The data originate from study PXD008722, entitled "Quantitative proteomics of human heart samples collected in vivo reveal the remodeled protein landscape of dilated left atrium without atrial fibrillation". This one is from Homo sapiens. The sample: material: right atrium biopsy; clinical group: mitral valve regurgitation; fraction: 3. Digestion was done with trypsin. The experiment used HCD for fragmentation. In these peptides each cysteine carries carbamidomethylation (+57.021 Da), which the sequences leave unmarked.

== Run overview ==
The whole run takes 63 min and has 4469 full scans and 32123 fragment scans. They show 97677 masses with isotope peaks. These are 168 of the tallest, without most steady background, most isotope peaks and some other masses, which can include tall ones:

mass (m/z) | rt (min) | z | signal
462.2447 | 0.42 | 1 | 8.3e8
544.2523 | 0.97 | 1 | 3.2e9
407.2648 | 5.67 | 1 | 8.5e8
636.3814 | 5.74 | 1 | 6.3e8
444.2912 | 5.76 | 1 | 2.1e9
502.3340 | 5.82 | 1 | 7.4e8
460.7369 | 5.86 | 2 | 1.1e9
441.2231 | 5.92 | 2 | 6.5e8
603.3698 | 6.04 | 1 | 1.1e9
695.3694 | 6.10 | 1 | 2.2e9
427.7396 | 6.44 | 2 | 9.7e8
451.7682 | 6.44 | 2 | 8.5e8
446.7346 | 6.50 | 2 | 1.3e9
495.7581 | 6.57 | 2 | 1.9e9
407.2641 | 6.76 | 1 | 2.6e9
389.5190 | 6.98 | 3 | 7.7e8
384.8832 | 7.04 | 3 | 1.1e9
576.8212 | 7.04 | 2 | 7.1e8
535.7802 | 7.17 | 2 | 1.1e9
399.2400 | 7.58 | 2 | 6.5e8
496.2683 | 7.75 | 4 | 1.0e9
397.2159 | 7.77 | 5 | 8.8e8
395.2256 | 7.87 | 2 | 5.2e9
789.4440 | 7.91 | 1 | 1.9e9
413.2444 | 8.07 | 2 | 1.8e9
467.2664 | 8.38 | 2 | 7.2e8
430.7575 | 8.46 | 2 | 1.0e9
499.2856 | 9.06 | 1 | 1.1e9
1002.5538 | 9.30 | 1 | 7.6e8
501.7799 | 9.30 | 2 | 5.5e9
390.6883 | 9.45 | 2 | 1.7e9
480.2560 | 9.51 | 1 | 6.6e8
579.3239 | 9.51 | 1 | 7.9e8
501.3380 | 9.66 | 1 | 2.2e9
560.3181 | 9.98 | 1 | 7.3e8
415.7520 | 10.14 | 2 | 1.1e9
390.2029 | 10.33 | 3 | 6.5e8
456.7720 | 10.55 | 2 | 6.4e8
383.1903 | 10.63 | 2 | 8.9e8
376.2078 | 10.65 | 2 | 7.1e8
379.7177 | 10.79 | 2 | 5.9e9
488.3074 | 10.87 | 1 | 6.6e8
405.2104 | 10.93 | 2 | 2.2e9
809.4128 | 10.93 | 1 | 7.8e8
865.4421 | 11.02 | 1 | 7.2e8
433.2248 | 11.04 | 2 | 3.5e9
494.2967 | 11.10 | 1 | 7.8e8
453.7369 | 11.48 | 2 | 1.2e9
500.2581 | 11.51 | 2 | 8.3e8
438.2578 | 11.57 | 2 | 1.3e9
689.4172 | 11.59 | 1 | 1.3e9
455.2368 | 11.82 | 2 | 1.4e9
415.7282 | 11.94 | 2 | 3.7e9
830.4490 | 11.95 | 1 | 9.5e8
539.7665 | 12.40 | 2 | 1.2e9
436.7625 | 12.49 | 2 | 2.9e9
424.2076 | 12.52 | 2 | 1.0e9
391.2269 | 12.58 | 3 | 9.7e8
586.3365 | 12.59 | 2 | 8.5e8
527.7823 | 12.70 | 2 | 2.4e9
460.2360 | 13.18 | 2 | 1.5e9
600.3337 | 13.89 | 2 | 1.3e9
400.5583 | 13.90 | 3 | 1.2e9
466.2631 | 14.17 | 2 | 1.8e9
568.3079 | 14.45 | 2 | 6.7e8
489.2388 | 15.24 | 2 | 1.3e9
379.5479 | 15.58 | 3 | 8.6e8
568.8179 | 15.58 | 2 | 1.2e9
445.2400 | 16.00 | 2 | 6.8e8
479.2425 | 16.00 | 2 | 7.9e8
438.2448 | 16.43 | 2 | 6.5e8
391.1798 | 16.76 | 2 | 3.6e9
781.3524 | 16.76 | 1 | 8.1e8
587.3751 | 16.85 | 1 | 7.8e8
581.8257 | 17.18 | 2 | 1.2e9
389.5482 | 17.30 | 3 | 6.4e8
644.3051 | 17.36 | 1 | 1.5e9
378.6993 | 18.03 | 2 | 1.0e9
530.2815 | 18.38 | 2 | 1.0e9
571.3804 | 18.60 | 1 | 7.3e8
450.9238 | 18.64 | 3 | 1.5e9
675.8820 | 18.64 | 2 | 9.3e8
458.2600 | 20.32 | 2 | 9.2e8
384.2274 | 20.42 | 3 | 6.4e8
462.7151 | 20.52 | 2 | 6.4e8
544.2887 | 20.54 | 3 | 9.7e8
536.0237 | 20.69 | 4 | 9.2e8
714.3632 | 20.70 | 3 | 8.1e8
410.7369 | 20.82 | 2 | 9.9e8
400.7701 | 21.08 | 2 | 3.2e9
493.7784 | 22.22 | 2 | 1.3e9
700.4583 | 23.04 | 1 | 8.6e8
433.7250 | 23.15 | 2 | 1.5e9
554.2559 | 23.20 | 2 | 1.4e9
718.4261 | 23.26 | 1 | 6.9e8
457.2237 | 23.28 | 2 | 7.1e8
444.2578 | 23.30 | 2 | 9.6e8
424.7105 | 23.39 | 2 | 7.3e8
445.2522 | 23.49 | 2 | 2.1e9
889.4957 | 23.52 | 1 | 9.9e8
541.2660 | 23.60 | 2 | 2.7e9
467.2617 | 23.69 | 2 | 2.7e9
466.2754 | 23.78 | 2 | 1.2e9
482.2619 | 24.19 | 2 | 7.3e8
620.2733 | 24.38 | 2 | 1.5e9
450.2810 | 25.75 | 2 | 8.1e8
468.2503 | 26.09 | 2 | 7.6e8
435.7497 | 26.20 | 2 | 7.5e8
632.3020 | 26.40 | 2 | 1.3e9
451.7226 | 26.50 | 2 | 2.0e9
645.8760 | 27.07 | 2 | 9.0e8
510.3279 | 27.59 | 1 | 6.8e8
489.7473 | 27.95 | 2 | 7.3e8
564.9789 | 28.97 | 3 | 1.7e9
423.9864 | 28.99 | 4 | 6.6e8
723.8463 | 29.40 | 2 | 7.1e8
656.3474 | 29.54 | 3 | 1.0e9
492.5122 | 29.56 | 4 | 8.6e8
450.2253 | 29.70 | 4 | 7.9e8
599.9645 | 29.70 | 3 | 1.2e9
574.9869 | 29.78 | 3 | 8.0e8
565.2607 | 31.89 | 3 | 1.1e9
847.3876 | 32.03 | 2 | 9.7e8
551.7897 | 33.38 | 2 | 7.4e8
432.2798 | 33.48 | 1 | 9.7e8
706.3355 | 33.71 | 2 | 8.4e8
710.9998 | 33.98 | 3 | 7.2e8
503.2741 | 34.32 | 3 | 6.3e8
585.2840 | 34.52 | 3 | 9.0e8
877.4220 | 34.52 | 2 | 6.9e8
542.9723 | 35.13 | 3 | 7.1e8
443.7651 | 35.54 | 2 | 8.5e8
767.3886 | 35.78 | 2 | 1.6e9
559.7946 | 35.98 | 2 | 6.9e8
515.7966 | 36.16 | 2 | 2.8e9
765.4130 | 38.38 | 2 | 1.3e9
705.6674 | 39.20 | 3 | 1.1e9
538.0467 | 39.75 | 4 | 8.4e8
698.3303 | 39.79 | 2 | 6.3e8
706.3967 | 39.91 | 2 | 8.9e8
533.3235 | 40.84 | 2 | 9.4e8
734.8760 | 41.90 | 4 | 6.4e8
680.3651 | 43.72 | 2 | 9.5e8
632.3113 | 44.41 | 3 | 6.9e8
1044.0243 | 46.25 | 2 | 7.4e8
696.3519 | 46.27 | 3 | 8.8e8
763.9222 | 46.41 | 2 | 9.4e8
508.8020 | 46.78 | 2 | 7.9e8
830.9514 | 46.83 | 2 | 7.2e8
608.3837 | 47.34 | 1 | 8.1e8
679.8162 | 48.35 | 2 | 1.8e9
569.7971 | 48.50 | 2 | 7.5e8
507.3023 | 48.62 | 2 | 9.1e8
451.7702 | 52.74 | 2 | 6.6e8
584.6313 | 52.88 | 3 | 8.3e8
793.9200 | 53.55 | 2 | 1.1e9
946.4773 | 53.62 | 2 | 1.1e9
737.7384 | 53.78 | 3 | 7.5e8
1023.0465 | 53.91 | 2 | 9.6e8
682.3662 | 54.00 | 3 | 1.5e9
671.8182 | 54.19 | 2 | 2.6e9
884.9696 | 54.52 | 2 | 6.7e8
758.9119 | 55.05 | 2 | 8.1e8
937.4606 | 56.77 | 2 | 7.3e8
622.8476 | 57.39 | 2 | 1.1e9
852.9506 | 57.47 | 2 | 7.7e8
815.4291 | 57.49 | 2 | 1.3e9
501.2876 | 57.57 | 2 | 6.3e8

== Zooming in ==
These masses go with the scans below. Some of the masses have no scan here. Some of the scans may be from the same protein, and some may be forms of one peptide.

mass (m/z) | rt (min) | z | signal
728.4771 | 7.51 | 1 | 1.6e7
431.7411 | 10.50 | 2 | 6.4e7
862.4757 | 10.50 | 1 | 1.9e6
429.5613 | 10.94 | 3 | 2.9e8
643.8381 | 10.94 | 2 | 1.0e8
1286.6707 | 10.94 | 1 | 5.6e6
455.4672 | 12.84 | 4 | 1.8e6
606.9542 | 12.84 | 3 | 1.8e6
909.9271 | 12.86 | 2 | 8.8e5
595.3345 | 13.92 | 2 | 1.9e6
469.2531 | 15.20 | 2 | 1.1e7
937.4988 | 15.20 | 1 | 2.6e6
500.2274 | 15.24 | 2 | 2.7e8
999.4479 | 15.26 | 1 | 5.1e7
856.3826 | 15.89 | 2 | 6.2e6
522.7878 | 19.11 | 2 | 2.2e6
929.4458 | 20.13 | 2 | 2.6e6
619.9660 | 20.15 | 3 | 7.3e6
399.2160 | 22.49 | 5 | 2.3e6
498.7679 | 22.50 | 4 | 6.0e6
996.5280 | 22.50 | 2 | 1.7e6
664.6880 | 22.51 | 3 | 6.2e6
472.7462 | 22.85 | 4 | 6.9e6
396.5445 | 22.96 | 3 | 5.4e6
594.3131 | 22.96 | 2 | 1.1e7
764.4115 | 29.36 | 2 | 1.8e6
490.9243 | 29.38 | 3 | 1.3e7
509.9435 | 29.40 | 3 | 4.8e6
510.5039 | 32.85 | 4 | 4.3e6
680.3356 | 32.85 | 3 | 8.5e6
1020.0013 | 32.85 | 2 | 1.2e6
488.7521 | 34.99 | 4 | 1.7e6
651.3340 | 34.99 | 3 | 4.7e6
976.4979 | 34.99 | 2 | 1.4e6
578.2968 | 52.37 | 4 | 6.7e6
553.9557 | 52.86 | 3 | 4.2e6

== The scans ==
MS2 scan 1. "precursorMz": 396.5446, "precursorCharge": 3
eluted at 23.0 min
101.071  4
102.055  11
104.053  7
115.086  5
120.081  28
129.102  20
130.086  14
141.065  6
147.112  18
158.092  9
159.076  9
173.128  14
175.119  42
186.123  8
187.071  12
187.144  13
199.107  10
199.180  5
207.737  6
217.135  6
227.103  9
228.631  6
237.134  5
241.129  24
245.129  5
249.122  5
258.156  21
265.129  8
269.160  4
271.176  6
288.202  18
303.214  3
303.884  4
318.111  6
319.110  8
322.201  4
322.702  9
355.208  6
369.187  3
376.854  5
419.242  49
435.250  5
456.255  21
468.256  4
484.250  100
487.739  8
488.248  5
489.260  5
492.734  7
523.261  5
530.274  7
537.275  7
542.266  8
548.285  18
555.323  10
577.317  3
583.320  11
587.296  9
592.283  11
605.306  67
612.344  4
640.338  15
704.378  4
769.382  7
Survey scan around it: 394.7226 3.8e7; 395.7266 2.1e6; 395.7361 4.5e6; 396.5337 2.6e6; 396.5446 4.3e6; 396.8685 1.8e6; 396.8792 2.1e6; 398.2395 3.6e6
Fragment annotation: 175.12 y1; 288.20 y2; 419.24 y3; 548.29 y4; 605.31 y5; 704.38 y6; 258.16 b2; 355.21 b3; 484.25 b4; 583.32 b5; 640.34 b6; 769.38 b7; 158.09 y1-NH3; 271.18 y2-NH3; 530.27 y4-H2O; 587.30 y5-H2O; 241.13 b2-NH3; 456.26 a4; 555.32 a5; 612.34 a6; 159.08 int(GE-CO); 187.07 int(GE); 199.11 int(PE-CO); 217.14 int(ML-CO); 227.10 int(PE); 245.13 int(ML); 318.11 int(GEM); 102.06 imm E; 104.05 imm M
Possible peptides: {"TRPEVGEMLR": "99%"}

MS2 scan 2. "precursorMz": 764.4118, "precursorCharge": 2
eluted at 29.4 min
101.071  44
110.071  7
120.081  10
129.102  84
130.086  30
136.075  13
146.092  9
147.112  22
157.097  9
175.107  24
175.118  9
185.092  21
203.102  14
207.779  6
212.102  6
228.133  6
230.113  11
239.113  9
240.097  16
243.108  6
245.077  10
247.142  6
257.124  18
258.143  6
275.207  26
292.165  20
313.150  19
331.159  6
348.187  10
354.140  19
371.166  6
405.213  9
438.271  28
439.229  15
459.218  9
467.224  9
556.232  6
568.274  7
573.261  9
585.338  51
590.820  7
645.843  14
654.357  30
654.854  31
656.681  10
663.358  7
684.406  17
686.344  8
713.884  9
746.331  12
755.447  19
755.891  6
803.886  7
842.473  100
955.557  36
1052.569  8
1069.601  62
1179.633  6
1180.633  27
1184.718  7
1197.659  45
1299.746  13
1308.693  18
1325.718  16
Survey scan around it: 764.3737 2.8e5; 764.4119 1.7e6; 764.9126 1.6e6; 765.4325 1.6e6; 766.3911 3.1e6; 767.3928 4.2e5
Fragment annotation: 147.11 y1; 275.21 y2; 438.27 y3; 585.34 y4; 684.41 y5; 755.45 y6; 842.47 y7; 955.56 y8; 1069.60 y9; 1197.66 y10; 1325.72 y11; 663.36 y11^2; 713.88 y12^2; 203.10 b2; 331.16 b3; 459.22 b4; 573.26 b5; 686.34 b6; 129.10 y1-H2O; 130.09 y1-NH3; 1052.57 y9-NH3; 1180.63 y10-NH3; 590.82 y10-NH3^2; 1308.69 y11-NH3; 654.36 y11-H2O^2; 654.85 y11-NH3^2; 185.09 b2-H2O; 313.15 b3-H2O; 556.23 b5-NH3; 175.11 a2; 755.89 prec-NH3^2; 212.10 int(TQ-H2O); 228.13 int(NI); 230.11 int(TQ); 243.11 int(QN); 247.14 int(VF); 257.12 int(QQ); 258.14 int(SAV); 292.17 int(YK); 371.17 int(QQN); 405.21 int(SAVF); 101.07 imm Q; 120.08 imm F; 136.08 imm Y
Possible peptides: {"TTQQNISAVFYKK": "99%"}

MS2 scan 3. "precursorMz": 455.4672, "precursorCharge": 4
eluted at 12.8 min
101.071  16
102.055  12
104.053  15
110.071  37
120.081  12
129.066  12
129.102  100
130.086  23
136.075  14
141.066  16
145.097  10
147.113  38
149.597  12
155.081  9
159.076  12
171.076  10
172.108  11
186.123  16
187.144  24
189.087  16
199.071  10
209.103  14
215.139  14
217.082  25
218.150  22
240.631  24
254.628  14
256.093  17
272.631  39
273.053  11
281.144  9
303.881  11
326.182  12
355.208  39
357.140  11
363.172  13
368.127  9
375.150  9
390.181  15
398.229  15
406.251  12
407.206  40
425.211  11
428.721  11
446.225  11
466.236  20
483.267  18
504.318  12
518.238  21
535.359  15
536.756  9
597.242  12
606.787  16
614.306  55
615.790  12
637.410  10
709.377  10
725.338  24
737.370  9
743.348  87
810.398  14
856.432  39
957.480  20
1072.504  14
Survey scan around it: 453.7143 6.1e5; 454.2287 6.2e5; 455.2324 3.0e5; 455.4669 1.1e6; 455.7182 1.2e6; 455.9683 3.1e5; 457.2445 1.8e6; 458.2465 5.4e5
Fragment annotation: 147.11 y1; 218.15 y2; 355.21 y3; 483.27 y4; 614.31 y5; 743.35 y6; 856.43 y7; 428.72 y7^2; 957.48 y8; 1072.50 y9; 536.76 y9^2; 615.79 y11^2; 186.12 b2; 390.18 b4; 518.24 b5; 129.10 y1-H2O; 130.09 y1-NH3; 466.24 y4-NH3; 725.34 y6-H2O; 363.17 y6-H2O^2; 606.79 y11-H2O^2; 326.18 b4-CH4SO; 129.07 int(AG); 141.07 int(GT-H2O); 159.08 int(GT); 187.14 int(TL-CO); 189.09 int(TD-CO); 199.07 int(TD-H2O); 209.10 int(HA); 215.14 int(TL); 217.08 int(TD); 375.15 int(GTDT); 101.07 imm Q; 102.06 imm E; 104.05 imm M; 110.07 imm H
Possible peptides: {"GKGM[Oxidation]QAGTDTLEMQHAK": "99%"}

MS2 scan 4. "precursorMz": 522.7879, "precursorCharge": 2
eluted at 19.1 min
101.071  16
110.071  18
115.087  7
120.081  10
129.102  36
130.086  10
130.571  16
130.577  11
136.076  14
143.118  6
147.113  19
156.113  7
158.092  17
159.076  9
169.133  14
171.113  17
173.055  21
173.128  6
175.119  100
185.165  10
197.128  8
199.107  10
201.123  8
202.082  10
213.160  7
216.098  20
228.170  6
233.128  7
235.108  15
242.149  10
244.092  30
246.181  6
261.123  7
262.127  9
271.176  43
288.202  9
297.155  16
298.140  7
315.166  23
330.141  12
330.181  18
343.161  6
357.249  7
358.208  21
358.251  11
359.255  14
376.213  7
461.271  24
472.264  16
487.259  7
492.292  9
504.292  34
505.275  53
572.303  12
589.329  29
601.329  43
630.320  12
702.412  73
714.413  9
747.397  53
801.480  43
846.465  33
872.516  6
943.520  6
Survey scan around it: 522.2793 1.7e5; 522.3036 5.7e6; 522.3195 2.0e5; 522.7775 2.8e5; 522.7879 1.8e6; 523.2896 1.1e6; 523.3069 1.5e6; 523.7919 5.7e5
Fragment annotation: 147.11 y1; 246.18 y2; 461.27 y4; 589.33 y5; 702.41 y6; 801.48 y7; 872.52 y8; 173.06 b2; 244.09 b3; 343.16 b4; 129.10 y1-H2O; 130.09 y1-NH3; 228.17 y2-H2O; 572.30 y5-NH3; 216.10 a3; 315.17 a4; 101.07 imm Q
Possible peptides: {"GN[Deamidated]AVLQSQVK": "98%"}

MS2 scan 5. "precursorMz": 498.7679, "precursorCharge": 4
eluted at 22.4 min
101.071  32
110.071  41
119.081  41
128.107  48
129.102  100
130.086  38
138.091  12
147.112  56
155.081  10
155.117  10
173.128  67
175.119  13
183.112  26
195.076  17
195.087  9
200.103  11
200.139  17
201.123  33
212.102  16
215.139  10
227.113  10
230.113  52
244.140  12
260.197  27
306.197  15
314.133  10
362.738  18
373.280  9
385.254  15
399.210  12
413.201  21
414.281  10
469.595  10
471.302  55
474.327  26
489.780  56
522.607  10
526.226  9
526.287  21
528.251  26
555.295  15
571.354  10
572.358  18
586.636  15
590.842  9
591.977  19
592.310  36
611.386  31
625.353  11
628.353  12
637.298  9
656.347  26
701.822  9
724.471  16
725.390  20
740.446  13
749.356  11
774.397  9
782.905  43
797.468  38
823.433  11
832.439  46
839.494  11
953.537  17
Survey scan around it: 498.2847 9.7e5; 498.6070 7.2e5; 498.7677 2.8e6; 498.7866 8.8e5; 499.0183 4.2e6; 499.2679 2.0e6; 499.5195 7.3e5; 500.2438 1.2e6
Fragment annotation: 147.11 y1; 260.20 y2; 373.28 y3; 474.33 y4; 611.39 y5; 306.20 y5^2; 724.47 y6; 362.74 y6^2; 839.49 y7; 953.54 y8; 628.35 y11^2; 725.39 y13^2; 782.91 y14^2; 832.44 y15^2; 555.30 y15^3; 201.12 b2; 129.10 y1-H2O; 130.09 y1-NH3; 774.40 y14-NH3^2; 823.43 y15-H2O^2; 183.11 b2-H2O; 173.13 a2; 101.07 imm Q; 110.07 imm H
Possible peptides: {"VTQVDGHSSKNDIHTLLK": "99%"}

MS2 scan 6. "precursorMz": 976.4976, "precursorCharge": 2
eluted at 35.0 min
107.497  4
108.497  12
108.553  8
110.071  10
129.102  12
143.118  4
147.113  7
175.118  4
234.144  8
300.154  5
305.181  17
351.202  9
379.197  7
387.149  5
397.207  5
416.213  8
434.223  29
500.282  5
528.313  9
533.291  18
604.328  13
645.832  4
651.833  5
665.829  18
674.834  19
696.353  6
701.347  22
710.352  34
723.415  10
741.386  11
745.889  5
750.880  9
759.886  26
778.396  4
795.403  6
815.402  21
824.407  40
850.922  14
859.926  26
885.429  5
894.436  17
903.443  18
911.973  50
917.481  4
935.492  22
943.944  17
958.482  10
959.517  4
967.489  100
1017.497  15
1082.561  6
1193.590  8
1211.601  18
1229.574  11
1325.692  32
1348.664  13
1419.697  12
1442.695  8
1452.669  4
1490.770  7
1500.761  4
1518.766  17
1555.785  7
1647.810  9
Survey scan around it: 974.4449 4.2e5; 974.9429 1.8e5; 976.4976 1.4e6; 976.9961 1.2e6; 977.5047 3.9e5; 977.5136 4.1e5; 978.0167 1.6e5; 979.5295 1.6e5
Fragment annotation: 147.11 y1; 234.14 y2; 305.18 y3; 434.22 y4; 533.29 y5; 604.33 y6; 741.39 y7; 1017.50 y9; 1229.57 y11; 1442.70 y13; 1555.79 y14; 778.40 y14^2; 911.97 y17^2; 397.21 b4; 723.42 b7; 935.49 b9; 1082.56 b10; 1211.60 b11; 1348.66 b12; 674.83 b12^2; 1419.70 b13; 710.35 b13^2; 1518.77 b14; 759.89 b14^2; 1647.81 b15; 824.41 b15^2; 859.93 b16^2; 903.44 b17^2; 129.10 y1-H2O; 416.21 y4-H2O; 379.20 b4-H2O; 917.48 b9-H2O; 1193.59 b11-H2O; 665.83 b12-H2O^2; 701.35 b13-H2O^2; 1500.76 b14-H2O; 750.88 b14-H2O^2; 815.40 b15-H2O^2; 850.92 b16-H2O^2; 894.44 b17-H2O^2; 1490.77 a14; 967.49 prec-H2O^2; 300.15 int(AVE); 110.07 imm H
Possible peptides: {"EPAVIGRPDFEHAVEASK": "99%"}

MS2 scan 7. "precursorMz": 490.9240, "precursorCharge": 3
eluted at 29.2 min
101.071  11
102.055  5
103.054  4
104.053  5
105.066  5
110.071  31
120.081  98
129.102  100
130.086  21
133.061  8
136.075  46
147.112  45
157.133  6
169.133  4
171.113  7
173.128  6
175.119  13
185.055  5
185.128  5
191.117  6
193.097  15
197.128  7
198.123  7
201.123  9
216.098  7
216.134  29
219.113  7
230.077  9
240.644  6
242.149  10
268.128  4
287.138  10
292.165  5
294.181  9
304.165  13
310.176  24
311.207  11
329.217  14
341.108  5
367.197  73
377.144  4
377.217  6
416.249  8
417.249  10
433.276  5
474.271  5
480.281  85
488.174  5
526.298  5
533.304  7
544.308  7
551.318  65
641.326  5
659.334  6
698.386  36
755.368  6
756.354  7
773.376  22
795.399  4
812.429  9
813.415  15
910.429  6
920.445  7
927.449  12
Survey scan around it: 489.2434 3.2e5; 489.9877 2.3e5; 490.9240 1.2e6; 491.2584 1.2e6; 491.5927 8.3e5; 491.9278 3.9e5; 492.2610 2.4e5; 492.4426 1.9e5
Fragment annotation: 147.11 y1; 310.18 y2; 367.20 y3; 480.28 y4; 240.64 y4^2; 551.32 y5; 698.39 y6; 812.43 y7; 927.45 y8; 216.13 b2; 329.22 b3; 416.25 b4; 544.31 b5; 659.33 b6; 773.38 b7; 920.45 b8; 129.10 y1-H2O; 130.09 y1-NH3; 292.17 y2-H2O; 795.40 y7-NH3; 910.43 y8-NH3; 198.12 b2-H2O; 311.21 b3-H2O; 526.30 b5-H2O; 641.33 b6-H2O; 755.37 b7-H2O; 756.35 b7-NH3; 157.13 int(AL-CO); 171.11 int(LG); 173.13 int(LS-CO); 185.13 int(AL); 191.12 int(FA-CO); 201.12 int(LS); 216.10 int(SQ); 219.11 int(FA); 230.08 int(N[Deamidated]N); 242.15 int(ALG); 377.14 int(N[Deamidated]NF); 101.07 imm Q; 120.08 imm F; 136.08 imm Y
Possible peptides: {"SKLSQN[Deamidated]NFALGYK": "75%", "SKLSQNN[Deamidated]FALGYK": "25%"}
Too few site-determining ions to place the modification firmly.

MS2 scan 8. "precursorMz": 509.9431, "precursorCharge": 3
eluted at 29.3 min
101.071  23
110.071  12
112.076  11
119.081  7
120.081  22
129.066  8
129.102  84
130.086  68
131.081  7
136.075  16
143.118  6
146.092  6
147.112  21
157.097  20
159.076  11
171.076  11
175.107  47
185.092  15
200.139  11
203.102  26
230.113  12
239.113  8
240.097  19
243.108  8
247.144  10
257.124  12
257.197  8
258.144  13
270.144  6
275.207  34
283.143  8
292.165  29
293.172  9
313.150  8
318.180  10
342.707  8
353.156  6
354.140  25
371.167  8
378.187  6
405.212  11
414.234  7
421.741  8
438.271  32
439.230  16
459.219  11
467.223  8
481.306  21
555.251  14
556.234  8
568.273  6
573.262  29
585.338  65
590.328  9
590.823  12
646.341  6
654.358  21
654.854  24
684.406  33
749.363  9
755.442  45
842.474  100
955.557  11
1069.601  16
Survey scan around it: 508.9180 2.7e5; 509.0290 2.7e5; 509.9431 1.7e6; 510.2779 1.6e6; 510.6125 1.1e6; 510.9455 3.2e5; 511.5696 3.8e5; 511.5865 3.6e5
Same neutral mass as scan 2, in a different charge state and at about the same time. Shared peaks include scan 2's y2, y3, y4, y5, y6, y7, y8 and y9.
Fragment annotation: 147.11 y1; 275.21 y2; 438.27 y3; 585.34 y4; 293.17 y4^2; 684.41 y5; 342.71 y5^2; 755.44 y6; 842.47 y7; 421.74 y7^2; 955.56 y8; 1069.60 y9; 203.10 b2; 459.22 b4; 573.26 b5; 129.10 y1-H2O; 130.09 y1-NH3; 257.20 y2-H2O; 590.33 y10-H2O^2; 590.82 y10-NH3^2; 654.36 y11-H2O^2; 654.85 y11-NH3^2; 185.09 b2-H2O; 313.15 b3-H2O; 555.25 b5-H2O; 556.23 b5-NH3; 175.11 a2; 131.08 int(SA-CO); 159.08 int(SA); 230.11 int(TQ); 243.11 int(QN); 247.14 int(VF); 257.12 int(QQ); 258.14 int(SAV); 292.17 int(YK); 318.18 int(AVF); 371.17 int(QQN); 405.21 int(SAVF); 439.23 int(FYK); 101.07 imm Q; 120.08 imm F; 136.08 imm Y
Possible peptides: {"TTQQNISAVFYKK": "99%"}

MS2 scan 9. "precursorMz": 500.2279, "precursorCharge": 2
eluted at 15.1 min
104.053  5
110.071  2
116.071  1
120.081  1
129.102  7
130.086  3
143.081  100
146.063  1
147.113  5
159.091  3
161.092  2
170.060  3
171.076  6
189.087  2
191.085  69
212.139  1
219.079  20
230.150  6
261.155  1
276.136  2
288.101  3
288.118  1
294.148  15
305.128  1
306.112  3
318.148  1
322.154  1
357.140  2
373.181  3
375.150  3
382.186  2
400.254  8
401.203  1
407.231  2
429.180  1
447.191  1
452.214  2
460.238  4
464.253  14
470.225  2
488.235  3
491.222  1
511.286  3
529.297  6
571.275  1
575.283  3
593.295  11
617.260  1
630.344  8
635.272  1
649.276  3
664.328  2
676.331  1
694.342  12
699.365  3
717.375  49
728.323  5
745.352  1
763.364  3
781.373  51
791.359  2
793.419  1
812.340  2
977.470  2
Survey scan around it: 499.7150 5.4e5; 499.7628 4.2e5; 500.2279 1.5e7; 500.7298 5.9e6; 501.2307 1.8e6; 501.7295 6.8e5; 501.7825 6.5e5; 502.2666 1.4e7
Fragment annotation: 147.11 y1; 294.15 y2; 407.23 y3; 464.25 y4; 593.30 y5; 694.34 y6; 781.37 y7; 219.08 b2; 306.11 b3; 129.10 y1-H2O; 130.09 y1-NH3; 230.15 y2-CH4SO; 276.14 y2-H2O; 400.25 y4-CH4SO; 529.30 y5-CH4SO; 575.28 y5-H2O; 630.34 y6-CH4SO; 676.33 y6-H2O; 717.38 y7-CH4SO; 763.36 y7-H2O; 382.19 y7-H2O^2; 288.10 b3-H2O; 191.09 a2; 491.22 prec-H2O^2; 161.09 int(ST-CO); 171.08 int(ST-H2O); 189.09 int(ST); 288.12 int(TEG); 318.15 int(GLM[Oxidation]); 375.15 int(STEG); 401.20 int(TEGL); 447.19 int(EGLM[Oxidation]); 104.05 imm M
Possible peptides: {"SMSTEGLM[Oxidation]K": "99%"}

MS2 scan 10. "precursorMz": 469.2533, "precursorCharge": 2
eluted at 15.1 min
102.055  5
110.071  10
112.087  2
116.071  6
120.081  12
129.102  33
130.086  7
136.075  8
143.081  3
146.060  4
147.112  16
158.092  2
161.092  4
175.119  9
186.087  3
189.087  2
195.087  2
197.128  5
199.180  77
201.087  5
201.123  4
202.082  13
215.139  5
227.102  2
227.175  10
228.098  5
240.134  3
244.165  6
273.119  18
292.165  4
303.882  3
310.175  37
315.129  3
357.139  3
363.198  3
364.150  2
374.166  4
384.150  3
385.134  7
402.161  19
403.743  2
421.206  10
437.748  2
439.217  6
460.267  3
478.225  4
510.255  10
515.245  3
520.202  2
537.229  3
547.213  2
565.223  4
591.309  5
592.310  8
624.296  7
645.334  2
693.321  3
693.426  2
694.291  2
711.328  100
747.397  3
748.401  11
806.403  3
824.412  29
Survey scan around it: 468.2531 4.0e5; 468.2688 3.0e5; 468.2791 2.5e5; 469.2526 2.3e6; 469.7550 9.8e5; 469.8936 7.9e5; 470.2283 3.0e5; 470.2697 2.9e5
Fragment annotation: 147.11 y1; 310.18 y2; 439.22 y3; 510.26 y4; 624.30 y5; 711.33 y6; 824.41 y7; 227.18 b2; 129.10 y1-H2O; 130.09 y1-NH3; 292.17 y2-H2O; 421.21 y3-H2O; 693.32 y6-H2O; 806.40 y7-H2O; 199.18 a2; 158.09 int(NA-CO); 186.09 int(NA); 201.09 int(AE); 201.12 int(IS); 202.08 int(SN); 273.12 int(SNA); 315.13 int(NAE); 364.15 int(AEY); 402.16 int(SNAE); 102.06 imm E; 136.08 imm Y
Possible peptides: {"IISNAEYK": "99%"}

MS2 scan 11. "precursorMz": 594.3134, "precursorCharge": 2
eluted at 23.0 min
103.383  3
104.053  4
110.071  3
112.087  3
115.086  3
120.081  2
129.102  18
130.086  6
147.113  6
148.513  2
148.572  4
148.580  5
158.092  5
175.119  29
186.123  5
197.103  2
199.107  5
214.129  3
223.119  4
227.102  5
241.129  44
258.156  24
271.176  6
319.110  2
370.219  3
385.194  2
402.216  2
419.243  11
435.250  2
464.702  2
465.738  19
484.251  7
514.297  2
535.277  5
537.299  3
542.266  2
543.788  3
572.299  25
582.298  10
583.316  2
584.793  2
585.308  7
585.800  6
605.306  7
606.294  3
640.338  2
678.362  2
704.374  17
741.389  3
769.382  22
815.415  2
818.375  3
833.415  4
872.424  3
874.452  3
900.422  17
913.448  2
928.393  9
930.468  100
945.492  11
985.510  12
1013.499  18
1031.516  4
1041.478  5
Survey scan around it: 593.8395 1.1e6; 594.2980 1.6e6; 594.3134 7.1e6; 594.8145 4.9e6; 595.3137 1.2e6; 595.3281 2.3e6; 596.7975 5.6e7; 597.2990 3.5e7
Same neutral mass as scan 1, in a different charge state and at about the same time. The peaks in common include scan 1's b4, b5, b6, b7, y1, y3, y5 and y6.
Fragment annotation: 175.12 y1; 419.24 y3; 605.31 y5; 704.37 y6; 833.42 y7; 930.47 y8; 465.74 y8^2; 543.79 y9^2; 258.16 b2; 484.25 b4; 583.32 b5; 640.34 b6; 769.38 b7; 385.19 b7^2; 900.42 b8; 1013.50 b9; 158.09 y1-NH3; 271.18 y2-NH3; 402.22 y3-NH3; 913.45 y8-NH3; 535.28 y9-NH3^2; 241.13 b2-NH3; 741.39 a7; 872.42 a8; 985.51 a9; 585.31 prec-H2O^2; 585.80 prec-NH3^2; 199.11 int(PE-CO); 227.10 int(PE); 104.05 imm M; 112.09 imm R-NH3
Possible peptides: {"TRPEVGEMLR": "99%"}

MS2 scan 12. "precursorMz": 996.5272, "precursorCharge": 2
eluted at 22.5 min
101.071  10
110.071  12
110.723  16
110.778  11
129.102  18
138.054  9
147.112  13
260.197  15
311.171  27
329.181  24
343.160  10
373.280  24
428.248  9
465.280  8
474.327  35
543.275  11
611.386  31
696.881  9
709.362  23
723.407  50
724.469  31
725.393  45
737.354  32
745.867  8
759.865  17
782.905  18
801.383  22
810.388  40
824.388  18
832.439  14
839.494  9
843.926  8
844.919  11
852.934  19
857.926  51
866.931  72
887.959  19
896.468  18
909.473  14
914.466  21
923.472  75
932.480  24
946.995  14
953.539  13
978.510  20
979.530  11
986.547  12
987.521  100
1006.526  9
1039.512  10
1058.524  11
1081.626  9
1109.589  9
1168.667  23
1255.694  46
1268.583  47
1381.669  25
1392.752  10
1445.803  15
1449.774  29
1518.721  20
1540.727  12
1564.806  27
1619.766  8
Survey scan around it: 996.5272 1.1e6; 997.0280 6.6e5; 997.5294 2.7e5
The same neutral mass as scan 5, at another charge and at about the same time. Shared peaks include scan 5's y4, y5, y6, y7, y8, y13^2, y14^2 and y15^2.
Fragment annotation: 147.11 y1; 260.20 y2; 373.28 y3; 474.33 y4; 611.39 y5; 724.47 y6; 839.49 y7; 953.54 y8; 1081.63 y9; 1168.67 y10; 1255.69 y11; 1392.75 y12; 696.88 y12^2; 1449.77 y13; 725.39 y13^2; 1564.81 y14; 782.91 y14^2; 832.44 y15^2; 896.47 y16^2; 947.00 y17^2; 329.18 b3; 428.25 b4; 543.28 b5; 737.35 b7; 824.39 b8; 1039.51 b10; 1268.58 b12; 1381.67 b13; 1518.72 b14; 759.87 b14^2; 1619.77 b15; 810.39 b15^2; 866.93 b16^2; 923.47 b17^2; 129.10 y1-H2O; 887.96 y16-NH3^2; 311.17 b3-H2O; 801.38 b15-H2O^2; 857.93 b16-H2O^2; 914.47 b17-H2O^2; 709.36 a7; 987.52 prec-H2O^2; 343.16 int(QVD); 465.28 int(IHTL); 101.07 imm Q; 110.07 imm H
Possible peptides: {"VTQVDGHSSKNDIHTLLK": "99%"}

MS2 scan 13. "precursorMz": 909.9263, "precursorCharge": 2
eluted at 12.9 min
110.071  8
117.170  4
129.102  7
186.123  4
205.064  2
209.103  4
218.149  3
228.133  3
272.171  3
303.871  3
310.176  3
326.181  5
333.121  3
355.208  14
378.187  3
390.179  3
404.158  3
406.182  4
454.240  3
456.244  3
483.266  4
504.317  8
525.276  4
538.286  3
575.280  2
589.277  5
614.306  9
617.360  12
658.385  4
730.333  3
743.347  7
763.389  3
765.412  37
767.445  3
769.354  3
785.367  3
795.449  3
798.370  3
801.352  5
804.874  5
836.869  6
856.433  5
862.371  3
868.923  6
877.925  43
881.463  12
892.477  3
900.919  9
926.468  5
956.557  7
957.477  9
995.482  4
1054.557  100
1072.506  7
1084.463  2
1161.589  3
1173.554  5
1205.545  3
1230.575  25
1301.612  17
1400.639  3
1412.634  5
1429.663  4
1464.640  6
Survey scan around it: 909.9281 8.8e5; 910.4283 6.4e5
The same neutral mass as scan 3, at another charge and at about the same time. Recurring here: that scan's y2, y3, y4, y5, y6, y7, y8 and y9.
Fragment annotation: 218.15 y2; 355.21 y3; 483.27 y4; 614.31 y5; 743.35 y6; 856.43 y7; 957.48 y8; 1072.51 y9; 1173.55 y10; 1230.58 y11; 1301.61 y12; 1429.66 y13; 186.12 b2; 390.18 b4; 589.28 b6; 862.37 b9; 1205.55 b12; 1464.64 b14; 801.35 b15^2; 836.87 b16^2; 129.10 y1-H2O; 1412.63 y13-NH3; 326.18 b4-CH4SO; 454.24 b5-CH4SO; 525.28 b6-CH4SO; 798.37 b9-CH4SO; 1400.64 b14-CH4SO; 877.93 prec-CH4SO^2; 900.92 prec-H2O^2; 333.12 int(GM[Oxidation]Q); 404.16 int(GM[Oxidation]QA); 110.07 imm H
Possible peptides: {"GKGM[Oxidation]QAGTDTLEMQHAK": "99%"}

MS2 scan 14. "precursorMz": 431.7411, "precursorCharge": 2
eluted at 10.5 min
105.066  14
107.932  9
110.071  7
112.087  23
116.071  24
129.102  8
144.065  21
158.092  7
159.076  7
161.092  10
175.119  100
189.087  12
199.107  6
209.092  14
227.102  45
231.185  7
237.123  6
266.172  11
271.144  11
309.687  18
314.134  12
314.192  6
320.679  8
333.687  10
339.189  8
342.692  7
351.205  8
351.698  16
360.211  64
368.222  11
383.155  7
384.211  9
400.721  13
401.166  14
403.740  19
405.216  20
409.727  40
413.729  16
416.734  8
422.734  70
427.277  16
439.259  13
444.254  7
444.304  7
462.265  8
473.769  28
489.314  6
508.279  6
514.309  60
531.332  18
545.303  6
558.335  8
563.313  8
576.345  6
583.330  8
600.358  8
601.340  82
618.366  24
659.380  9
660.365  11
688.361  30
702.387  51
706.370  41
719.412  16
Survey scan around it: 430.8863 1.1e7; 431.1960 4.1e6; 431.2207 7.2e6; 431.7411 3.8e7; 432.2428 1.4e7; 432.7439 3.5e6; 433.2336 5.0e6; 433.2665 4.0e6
Fragment annotation: 175.12 y1; 444.30 y3; 531.33 y4; 266.17 y4^2; 618.37 y5; 309.69 y5^2; 719.41 y6; 360.21 y6^2; 144.07 b1; 688.36 b6; 158.09 y1-NH3; 314.19 y2-NH3; 427.28 y3-NH3; 514.31 y4-NH3; 600.36 y5-H2O; 601.34 y5-NH3; 702.39 y6-NH3; 351.21 y6-H2O^2; 351.70 y6-NH3^2; 227.10 b2-H2O; 314.13 b3-H2O; 401.17 b4-H2O; 116.07 a1; 660.37 a6; 422.73 prec-H2O^2; 161.09 int(TS-CO); 189.09 int(TS); 444.25 int(SSIR); 112.09 imm R-NH3
Possible peptides: {"[Acetyl]-TTSSIRR": "99%"}

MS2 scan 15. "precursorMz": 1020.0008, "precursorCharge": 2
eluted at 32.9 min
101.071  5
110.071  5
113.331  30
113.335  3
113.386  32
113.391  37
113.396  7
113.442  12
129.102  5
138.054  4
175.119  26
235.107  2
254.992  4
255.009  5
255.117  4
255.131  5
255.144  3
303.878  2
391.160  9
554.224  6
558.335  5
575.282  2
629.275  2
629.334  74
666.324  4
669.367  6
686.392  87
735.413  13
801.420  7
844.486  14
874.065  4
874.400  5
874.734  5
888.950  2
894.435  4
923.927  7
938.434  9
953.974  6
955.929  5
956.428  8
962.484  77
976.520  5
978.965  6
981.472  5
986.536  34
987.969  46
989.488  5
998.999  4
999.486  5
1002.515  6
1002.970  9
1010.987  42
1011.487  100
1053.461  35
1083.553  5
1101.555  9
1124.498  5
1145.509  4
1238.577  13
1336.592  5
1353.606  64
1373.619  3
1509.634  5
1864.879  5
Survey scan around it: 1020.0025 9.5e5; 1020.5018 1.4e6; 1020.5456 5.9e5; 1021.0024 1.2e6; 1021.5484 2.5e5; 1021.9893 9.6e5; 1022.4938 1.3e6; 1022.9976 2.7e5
Fragment annotation: 175.12 y1; 558.34 y5; 686.39 y6; 801.42 y7; 986.54 y9; 1101.56 y10; 629.33 y11^2; 888.95 y15^2; 962.48 y16^2; 391.16 b3; 554.22 b4; 938.43 b7; 1053.46 b8; 1238.58 b10; 1353.61 b11; 1864.88 b16; 669.37 y6-NH3; 1083.55 y10-H2O; 953.97 y16-NH3^2; 874.40 b15-H2O^2; 235.11 a2; 1010.99 prec-H2O^2; 1011.49 prec-NH3^2; 101.07 imm Q
Possible peptides: {"DFQYIDRDGKDQGINVR": "99%"}

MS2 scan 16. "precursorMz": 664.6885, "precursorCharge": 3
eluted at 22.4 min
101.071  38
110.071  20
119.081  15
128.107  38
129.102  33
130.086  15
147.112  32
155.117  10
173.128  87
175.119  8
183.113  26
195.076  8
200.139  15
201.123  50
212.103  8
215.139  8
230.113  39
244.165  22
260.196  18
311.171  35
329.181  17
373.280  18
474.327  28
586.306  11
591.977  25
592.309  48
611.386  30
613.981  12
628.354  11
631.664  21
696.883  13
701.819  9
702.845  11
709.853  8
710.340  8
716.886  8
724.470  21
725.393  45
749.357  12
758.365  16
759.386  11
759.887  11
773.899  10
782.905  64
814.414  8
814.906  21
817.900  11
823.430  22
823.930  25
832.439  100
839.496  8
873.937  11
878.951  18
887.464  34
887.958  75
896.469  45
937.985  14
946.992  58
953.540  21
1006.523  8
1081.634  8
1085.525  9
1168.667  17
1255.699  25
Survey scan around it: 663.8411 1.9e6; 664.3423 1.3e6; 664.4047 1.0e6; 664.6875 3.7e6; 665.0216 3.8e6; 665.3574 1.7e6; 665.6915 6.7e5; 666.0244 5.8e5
The same neutral mass as scan 5, at another charge and at about the same time. The peaks in common include scan 5's y5, y6, y7, y8, y11^2, y13^2, y14^2 and y15^2.
Fragment annotation: 147.11 y1; 260.20 y2; 373.28 y3; 474.33 y4; 611.39 y5; 724.47 y6; 839.50 y7; 953.54 y8; 1081.63 y9; 1168.67 y10; 1255.70 y11; 628.35 y11^2; 696.88 y12^2; 725.39 y13^2; 782.91 y14^2; 832.44 y15^2; 896.47 y16^2; 946.99 y17^2; 631.66 y17^3; 201.12 b2; 329.18 b3; 129.10 y1-H2O; 130.09 y1-NH3; 716.89 y13-NH3^2; 773.90 y14-H2O^2; 823.43 y15-H2O^2; 823.93 y15-NH3^2; 887.46 y16-H2O^2; 887.96 y16-NH3^2; 937.99 y17-H2O^2; 183.11 b2-H2O; 311.17 b3-H2O; 173.13 a2; 212.10 int(TQ-H2O); 215.14 int(TL); 230.11 int(TQ); 101.07 imm Q; 110.07 imm H
Possible peptides: {"VTQVDGHSSKNDIHTLLK": "99%"}

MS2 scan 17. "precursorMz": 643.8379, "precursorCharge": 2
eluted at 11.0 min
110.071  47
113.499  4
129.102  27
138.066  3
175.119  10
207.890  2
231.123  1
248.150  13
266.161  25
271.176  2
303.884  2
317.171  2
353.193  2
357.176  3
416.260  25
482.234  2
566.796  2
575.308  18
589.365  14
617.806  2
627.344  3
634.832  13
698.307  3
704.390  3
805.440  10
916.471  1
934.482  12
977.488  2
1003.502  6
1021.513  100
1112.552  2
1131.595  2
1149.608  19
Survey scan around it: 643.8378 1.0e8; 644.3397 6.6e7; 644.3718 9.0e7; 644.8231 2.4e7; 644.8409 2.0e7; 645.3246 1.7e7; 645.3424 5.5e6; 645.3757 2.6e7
Fragment annotation: 175.12 y1; 589.37 y5; 704.39 y6; 805.44 y7; 934.48 y8; 1021.51 y9; 1149.61 y10; 575.31 y10^2; 266.16 b2; 353.19 b3; 482.23 b4; 698.31 b6; 1112.55 b10; 271.18 y2-NH3; 916.47 y8-H2O; 1003.50 y9-H2O; 1131.60 y10-H2O; 566.80 y10-NH3^2; 248.15 b2-H2O; 634.83 prec-H2O^2; 110.07 imm H
Possible peptides: {"HKSETDTSLIR": "99%"}

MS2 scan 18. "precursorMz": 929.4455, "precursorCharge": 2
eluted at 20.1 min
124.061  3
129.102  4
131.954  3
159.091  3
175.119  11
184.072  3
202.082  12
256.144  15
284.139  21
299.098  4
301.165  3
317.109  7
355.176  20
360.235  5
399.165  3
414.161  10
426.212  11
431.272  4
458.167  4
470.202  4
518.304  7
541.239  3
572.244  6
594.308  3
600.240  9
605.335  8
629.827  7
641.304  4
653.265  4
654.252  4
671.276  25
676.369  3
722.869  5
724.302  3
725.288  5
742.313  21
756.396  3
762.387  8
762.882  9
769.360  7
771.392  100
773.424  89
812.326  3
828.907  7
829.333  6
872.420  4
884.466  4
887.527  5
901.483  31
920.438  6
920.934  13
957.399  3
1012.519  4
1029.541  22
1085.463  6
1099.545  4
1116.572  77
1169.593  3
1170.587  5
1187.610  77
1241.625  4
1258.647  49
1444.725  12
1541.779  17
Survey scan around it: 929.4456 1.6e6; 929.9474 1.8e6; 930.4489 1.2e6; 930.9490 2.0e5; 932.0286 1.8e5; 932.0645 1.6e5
Fragment annotation: 175.12 y1; 360.24 y3; 431.27 y4; 518.30 y5; 605.34 y6; 676.37 y7; 773.42 y8; 901.48 y9; 1029.54 y10; 1116.57 y11; 1187.61 y12; 594.31 y12^2; 1258.65 y13; 629.83 y13^2; 1444.73 y14; 722.87 y14^2; 1541.78 y15; 771.39 y15^2; 828.91 y16^2; 872.42 y17^2; 202.08 b2; 317.11 b3; 414.16 b4; 600.24 b5; 671.28 b6; 742.31 b7; 957.40 b9; 1085.46 b10; 756.40 y8-NH3; 1012.52 y10-NH3; 1099.55 y11-NH3; 1169.59 y12-H2O; 1170.59 y12-NH3; 1241.63 y13-NH3; 762.39 y15-H2O^2; 762.88 y15-NH3^2; 184.07 b2-H2O; 299.10 b3-H2O; 653.27 b6-H2O; 654.25 b6-NH3; 724.30 b7-H2O; 725.29 b7-NH3; 812.33 b8-NH3; 572.24 a5; 920.44 prec-H2O^2; 920.93 prec-NH3^2; 256.14 int(PW-CO); 284.14 int(PW); 355.18 int(PWA); 399.17 int(DPW); 426.21 int(PWAA); 470.20 int(DPWA); 641.30 int(PWAASQ); 159.09 imm W
Possible peptides: {"NSDPWAASQQPASSAGKR": "99%"}

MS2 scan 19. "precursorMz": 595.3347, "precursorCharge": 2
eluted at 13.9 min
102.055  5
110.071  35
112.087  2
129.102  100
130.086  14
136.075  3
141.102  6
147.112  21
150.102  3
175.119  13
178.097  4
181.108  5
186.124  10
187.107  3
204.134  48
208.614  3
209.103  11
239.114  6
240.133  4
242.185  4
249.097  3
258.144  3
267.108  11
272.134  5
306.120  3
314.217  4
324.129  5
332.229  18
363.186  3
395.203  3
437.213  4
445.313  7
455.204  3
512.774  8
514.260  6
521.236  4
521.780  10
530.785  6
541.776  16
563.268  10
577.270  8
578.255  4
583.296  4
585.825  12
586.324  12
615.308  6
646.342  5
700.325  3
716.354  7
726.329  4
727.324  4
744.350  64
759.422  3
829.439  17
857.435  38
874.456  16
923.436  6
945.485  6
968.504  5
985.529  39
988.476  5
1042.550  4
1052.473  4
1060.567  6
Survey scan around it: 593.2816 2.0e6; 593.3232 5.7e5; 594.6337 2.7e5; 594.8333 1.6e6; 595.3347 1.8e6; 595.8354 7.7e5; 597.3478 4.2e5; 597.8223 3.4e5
Fragment annotation: 147.11 y1; 204.13 y2; 332.23 y3; 445.31 y4; 272.13 b2; 514.26 b4; 615.31 b5; 744.35 b6; 857.44 b7; 985.53 b8; 1042.55 b9; 521.78 b9^2; 129.10 y1-H2O; 130.09 y1-NH3; 186.12 y2-H2O; 187.11 y2-NH3; 314.22 y3-H2O; 727.32 b6-NH3; 968.50 b8-NH3; 512.77 b9-H2O^2; 716.35 a6; 829.44 a7; 585.83 prec-H2O^2; 586.32 prec-NH3^2; 242.19 int(IK); 102.06 imm E; 112.09 imm R-NH3
Possible peptides: {"RDLETEIKGK picked at isotope +1": "99%"}

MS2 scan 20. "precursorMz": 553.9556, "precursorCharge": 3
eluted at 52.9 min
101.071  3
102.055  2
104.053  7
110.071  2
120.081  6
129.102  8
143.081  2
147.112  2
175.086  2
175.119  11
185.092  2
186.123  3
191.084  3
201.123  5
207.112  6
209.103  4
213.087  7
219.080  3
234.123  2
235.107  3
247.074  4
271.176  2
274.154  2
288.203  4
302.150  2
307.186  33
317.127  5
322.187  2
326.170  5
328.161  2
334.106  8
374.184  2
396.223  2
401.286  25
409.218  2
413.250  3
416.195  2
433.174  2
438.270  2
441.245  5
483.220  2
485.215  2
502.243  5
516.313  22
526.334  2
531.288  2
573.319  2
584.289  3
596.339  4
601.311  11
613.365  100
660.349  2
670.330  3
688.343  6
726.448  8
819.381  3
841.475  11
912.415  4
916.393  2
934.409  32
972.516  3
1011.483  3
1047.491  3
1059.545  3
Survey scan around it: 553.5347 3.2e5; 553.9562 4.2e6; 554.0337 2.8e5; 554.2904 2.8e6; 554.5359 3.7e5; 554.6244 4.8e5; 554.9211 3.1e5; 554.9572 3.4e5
Fragment annotation: 175.12 y1; 288.20 y2; 401.29 y3; 516.31 y4; 613.37 y5; 307.19 y5^2; 726.45 y6; 841.48 y7; 972.52 y8; 1059.55 y9; 186.12 b2; 374.18 b4; 502.24 b5; 601.31 b6; 688.34 b7; 819.38 b8; 934.41 b9; 1047.49 b10; 271.18 y2-NH3; 596.34 y5-NH3; 485.22 b5-NH3; 584.29 b6-NH3; 670.33 b7-H2O; 916.39 b9-H2O; 573.32 a6; 660.35 a7; 185.09 int(PD-CO); 191.08 int(SM-CO); 213.09 int(PD); 219.08 int(SM); 247.07 int(MD); 317.13 int(GMQ); 326.17 int(DIP); 334.11 int(SMD); 416.20 int(GMQV); 433.17 int(VSMD); 101.07 imm Q; 104.05 imm M
Possible peptides: {"GKGMQVSMDIPDILR": "99%"}

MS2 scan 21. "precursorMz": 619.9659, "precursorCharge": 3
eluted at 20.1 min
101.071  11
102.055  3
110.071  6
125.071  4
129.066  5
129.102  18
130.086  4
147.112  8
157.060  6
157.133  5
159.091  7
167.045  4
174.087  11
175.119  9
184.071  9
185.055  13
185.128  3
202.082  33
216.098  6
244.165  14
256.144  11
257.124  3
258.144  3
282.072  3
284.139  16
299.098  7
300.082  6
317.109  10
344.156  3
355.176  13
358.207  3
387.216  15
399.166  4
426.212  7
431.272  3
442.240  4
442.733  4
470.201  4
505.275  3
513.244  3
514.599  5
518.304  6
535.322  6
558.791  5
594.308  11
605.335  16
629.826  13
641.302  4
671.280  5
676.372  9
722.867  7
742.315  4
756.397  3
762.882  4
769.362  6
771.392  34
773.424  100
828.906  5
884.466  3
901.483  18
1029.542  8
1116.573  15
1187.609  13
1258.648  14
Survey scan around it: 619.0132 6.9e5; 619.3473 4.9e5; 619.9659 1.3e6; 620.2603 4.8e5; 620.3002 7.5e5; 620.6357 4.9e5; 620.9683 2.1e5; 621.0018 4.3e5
Same neutral mass as scan 18, at another charge and at about the same time. Shared peaks include that scan's y11, y12, y12^2, y13, y13^2, y14^2, y15^2 and y16^2.
Fragment annotation: 175.12 y1; 431.27 y4; 518.30 y5; 605.34 y6; 676.37 y7; 773.42 y8; 387.22 y8^2; 901.48 y9; 1029.54 y10; 1116.57 y11; 558.79 y11^2; 1187.61 y12; 594.31 y12^2; 1258.65 y13; 629.83 y13^2; 722.87 y14^2; 771.39 y15^2; 514.60 y15^3; 828.91 y16^2; 202.08 b2; 317.11 b3; 671.28 b6; 742.32 b7; 756.40 y8-NH3; 442.24 y9-H2O^2; 442.73 y9-NH3^2; 762.88 y15-NH3^2; 184.07 b2-H2O; 185.06 b2-NH3; 299.10 b3-H2O; 300.08 b3-NH3; 174.09 a2; 129.07 int(AG); 216.10 int(SQ); 256.14 int(PW-CO); 257.12 int(QQ); 284.14 int(PW); 344.16 int(SQQ); 355.18 int(PWA); 399.17 int(DPW); 426.21 int(PWAA); 470.20 int(DPWA); 513.24 int(PWAAS); 641.30 int(PWAASQ); 101.07 imm Q; 159.09 imm W
Possible peptides: {"NSDPWAASQQPASSAGKR": "99%"}

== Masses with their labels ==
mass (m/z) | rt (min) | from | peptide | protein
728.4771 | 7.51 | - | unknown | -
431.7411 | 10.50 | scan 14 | [Acetyl]-TTSSIRR | EPN2
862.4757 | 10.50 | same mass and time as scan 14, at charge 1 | [Acetyl]-TTSSIRR | EPN2
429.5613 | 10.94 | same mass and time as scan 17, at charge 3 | HKSETDTSLIR | CCT6A
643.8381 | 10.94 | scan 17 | HKSETDTSLIR | CCT6A
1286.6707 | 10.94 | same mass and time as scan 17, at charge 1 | HKSETDTSLIR | CCT6A
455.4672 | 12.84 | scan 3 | GKGM[Oxidation]QAGTDTLEMQHAK | NEBL
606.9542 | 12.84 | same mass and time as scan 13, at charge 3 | GKGM[Oxidation]QAGTDTLEMQHAK | NEBL
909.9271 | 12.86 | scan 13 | GKGM[Oxidation]QAGTDTLEMQHAK | NEBL
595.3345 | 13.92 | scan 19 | RDLETEIKGK picked at isotope +1 | NEBL
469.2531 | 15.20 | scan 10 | IISNAEYK | NEBL
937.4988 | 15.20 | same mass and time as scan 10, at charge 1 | IISNAEYK | NEBL
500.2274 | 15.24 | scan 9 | SMSTEGLM[Oxidation]K | CS
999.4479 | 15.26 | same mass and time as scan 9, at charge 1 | SMSTEGLM[Oxidation]K | CS
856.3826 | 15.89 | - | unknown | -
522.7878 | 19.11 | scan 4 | GN[Deamidated]AVLQSQVK | NEBL
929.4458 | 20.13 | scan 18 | NSDPWAASQQPASSAGKR | EPN2
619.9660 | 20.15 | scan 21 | NSDPWAASQQPASSAGKR | EPN2
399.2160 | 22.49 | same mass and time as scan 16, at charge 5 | VTQVDGHSSKNDIHTLLK | EEF1E1
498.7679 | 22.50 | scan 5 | VTQVDGHSSKNDIHTLLK | EEF1E1
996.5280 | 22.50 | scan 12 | VTQVDGHSSKNDIHTLLK | EEF1E1
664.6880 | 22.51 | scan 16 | VTQVDGHSSKNDIHTLLK | EEF1E1
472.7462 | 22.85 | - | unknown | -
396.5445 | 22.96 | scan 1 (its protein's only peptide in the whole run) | TRPEVGEMLR | RIC8A (rests on one peptide)
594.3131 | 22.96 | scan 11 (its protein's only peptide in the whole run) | TRPEVGEMLR | RIC8A (rests on one peptide)
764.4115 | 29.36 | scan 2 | TTQQNISAVFYKK | NEBL
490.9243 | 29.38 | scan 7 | SKLSQN[Deamidated]NFALGYK (site uncertain) | VDAC3
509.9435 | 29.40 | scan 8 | TTQQNISAVFYKK | NEBL
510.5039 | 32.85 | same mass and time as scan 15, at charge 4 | DFQYIDRDGKDQGINVR | EPN2
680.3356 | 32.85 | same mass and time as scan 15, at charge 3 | DFQYIDRDGKDQGINVR | EPN2
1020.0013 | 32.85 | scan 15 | DFQYIDRDGKDQGINVR | EPN2
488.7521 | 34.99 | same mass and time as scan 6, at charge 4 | EPAVIGRPDFEHAVEASK | NEBL
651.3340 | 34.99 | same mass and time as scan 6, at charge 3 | EPAVIGRPDFEHAVEASK | NEBL
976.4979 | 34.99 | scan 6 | EPAVIGRPDFEHAVEASK | NEBL
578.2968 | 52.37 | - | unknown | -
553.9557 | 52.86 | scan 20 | GKGMQVSMDIPDILR | NEBL

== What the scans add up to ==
- Scans 2, 3, 4, 6, 8, 10, 13, 19 and 20: 7 peptides of Nebulette (NEBL, O76041). These scans cover residues 191-198, 207-224, 329-338, 459-475, 488-497, 533-547 and 585-597 of its 1014 residues.
- Scans 14, 15, 18 and 21: 3 peptides of Epsin-2 (EPN2, O95208). These scans cover residues 2-8, 108-124 and 407-424 of its 641 residues.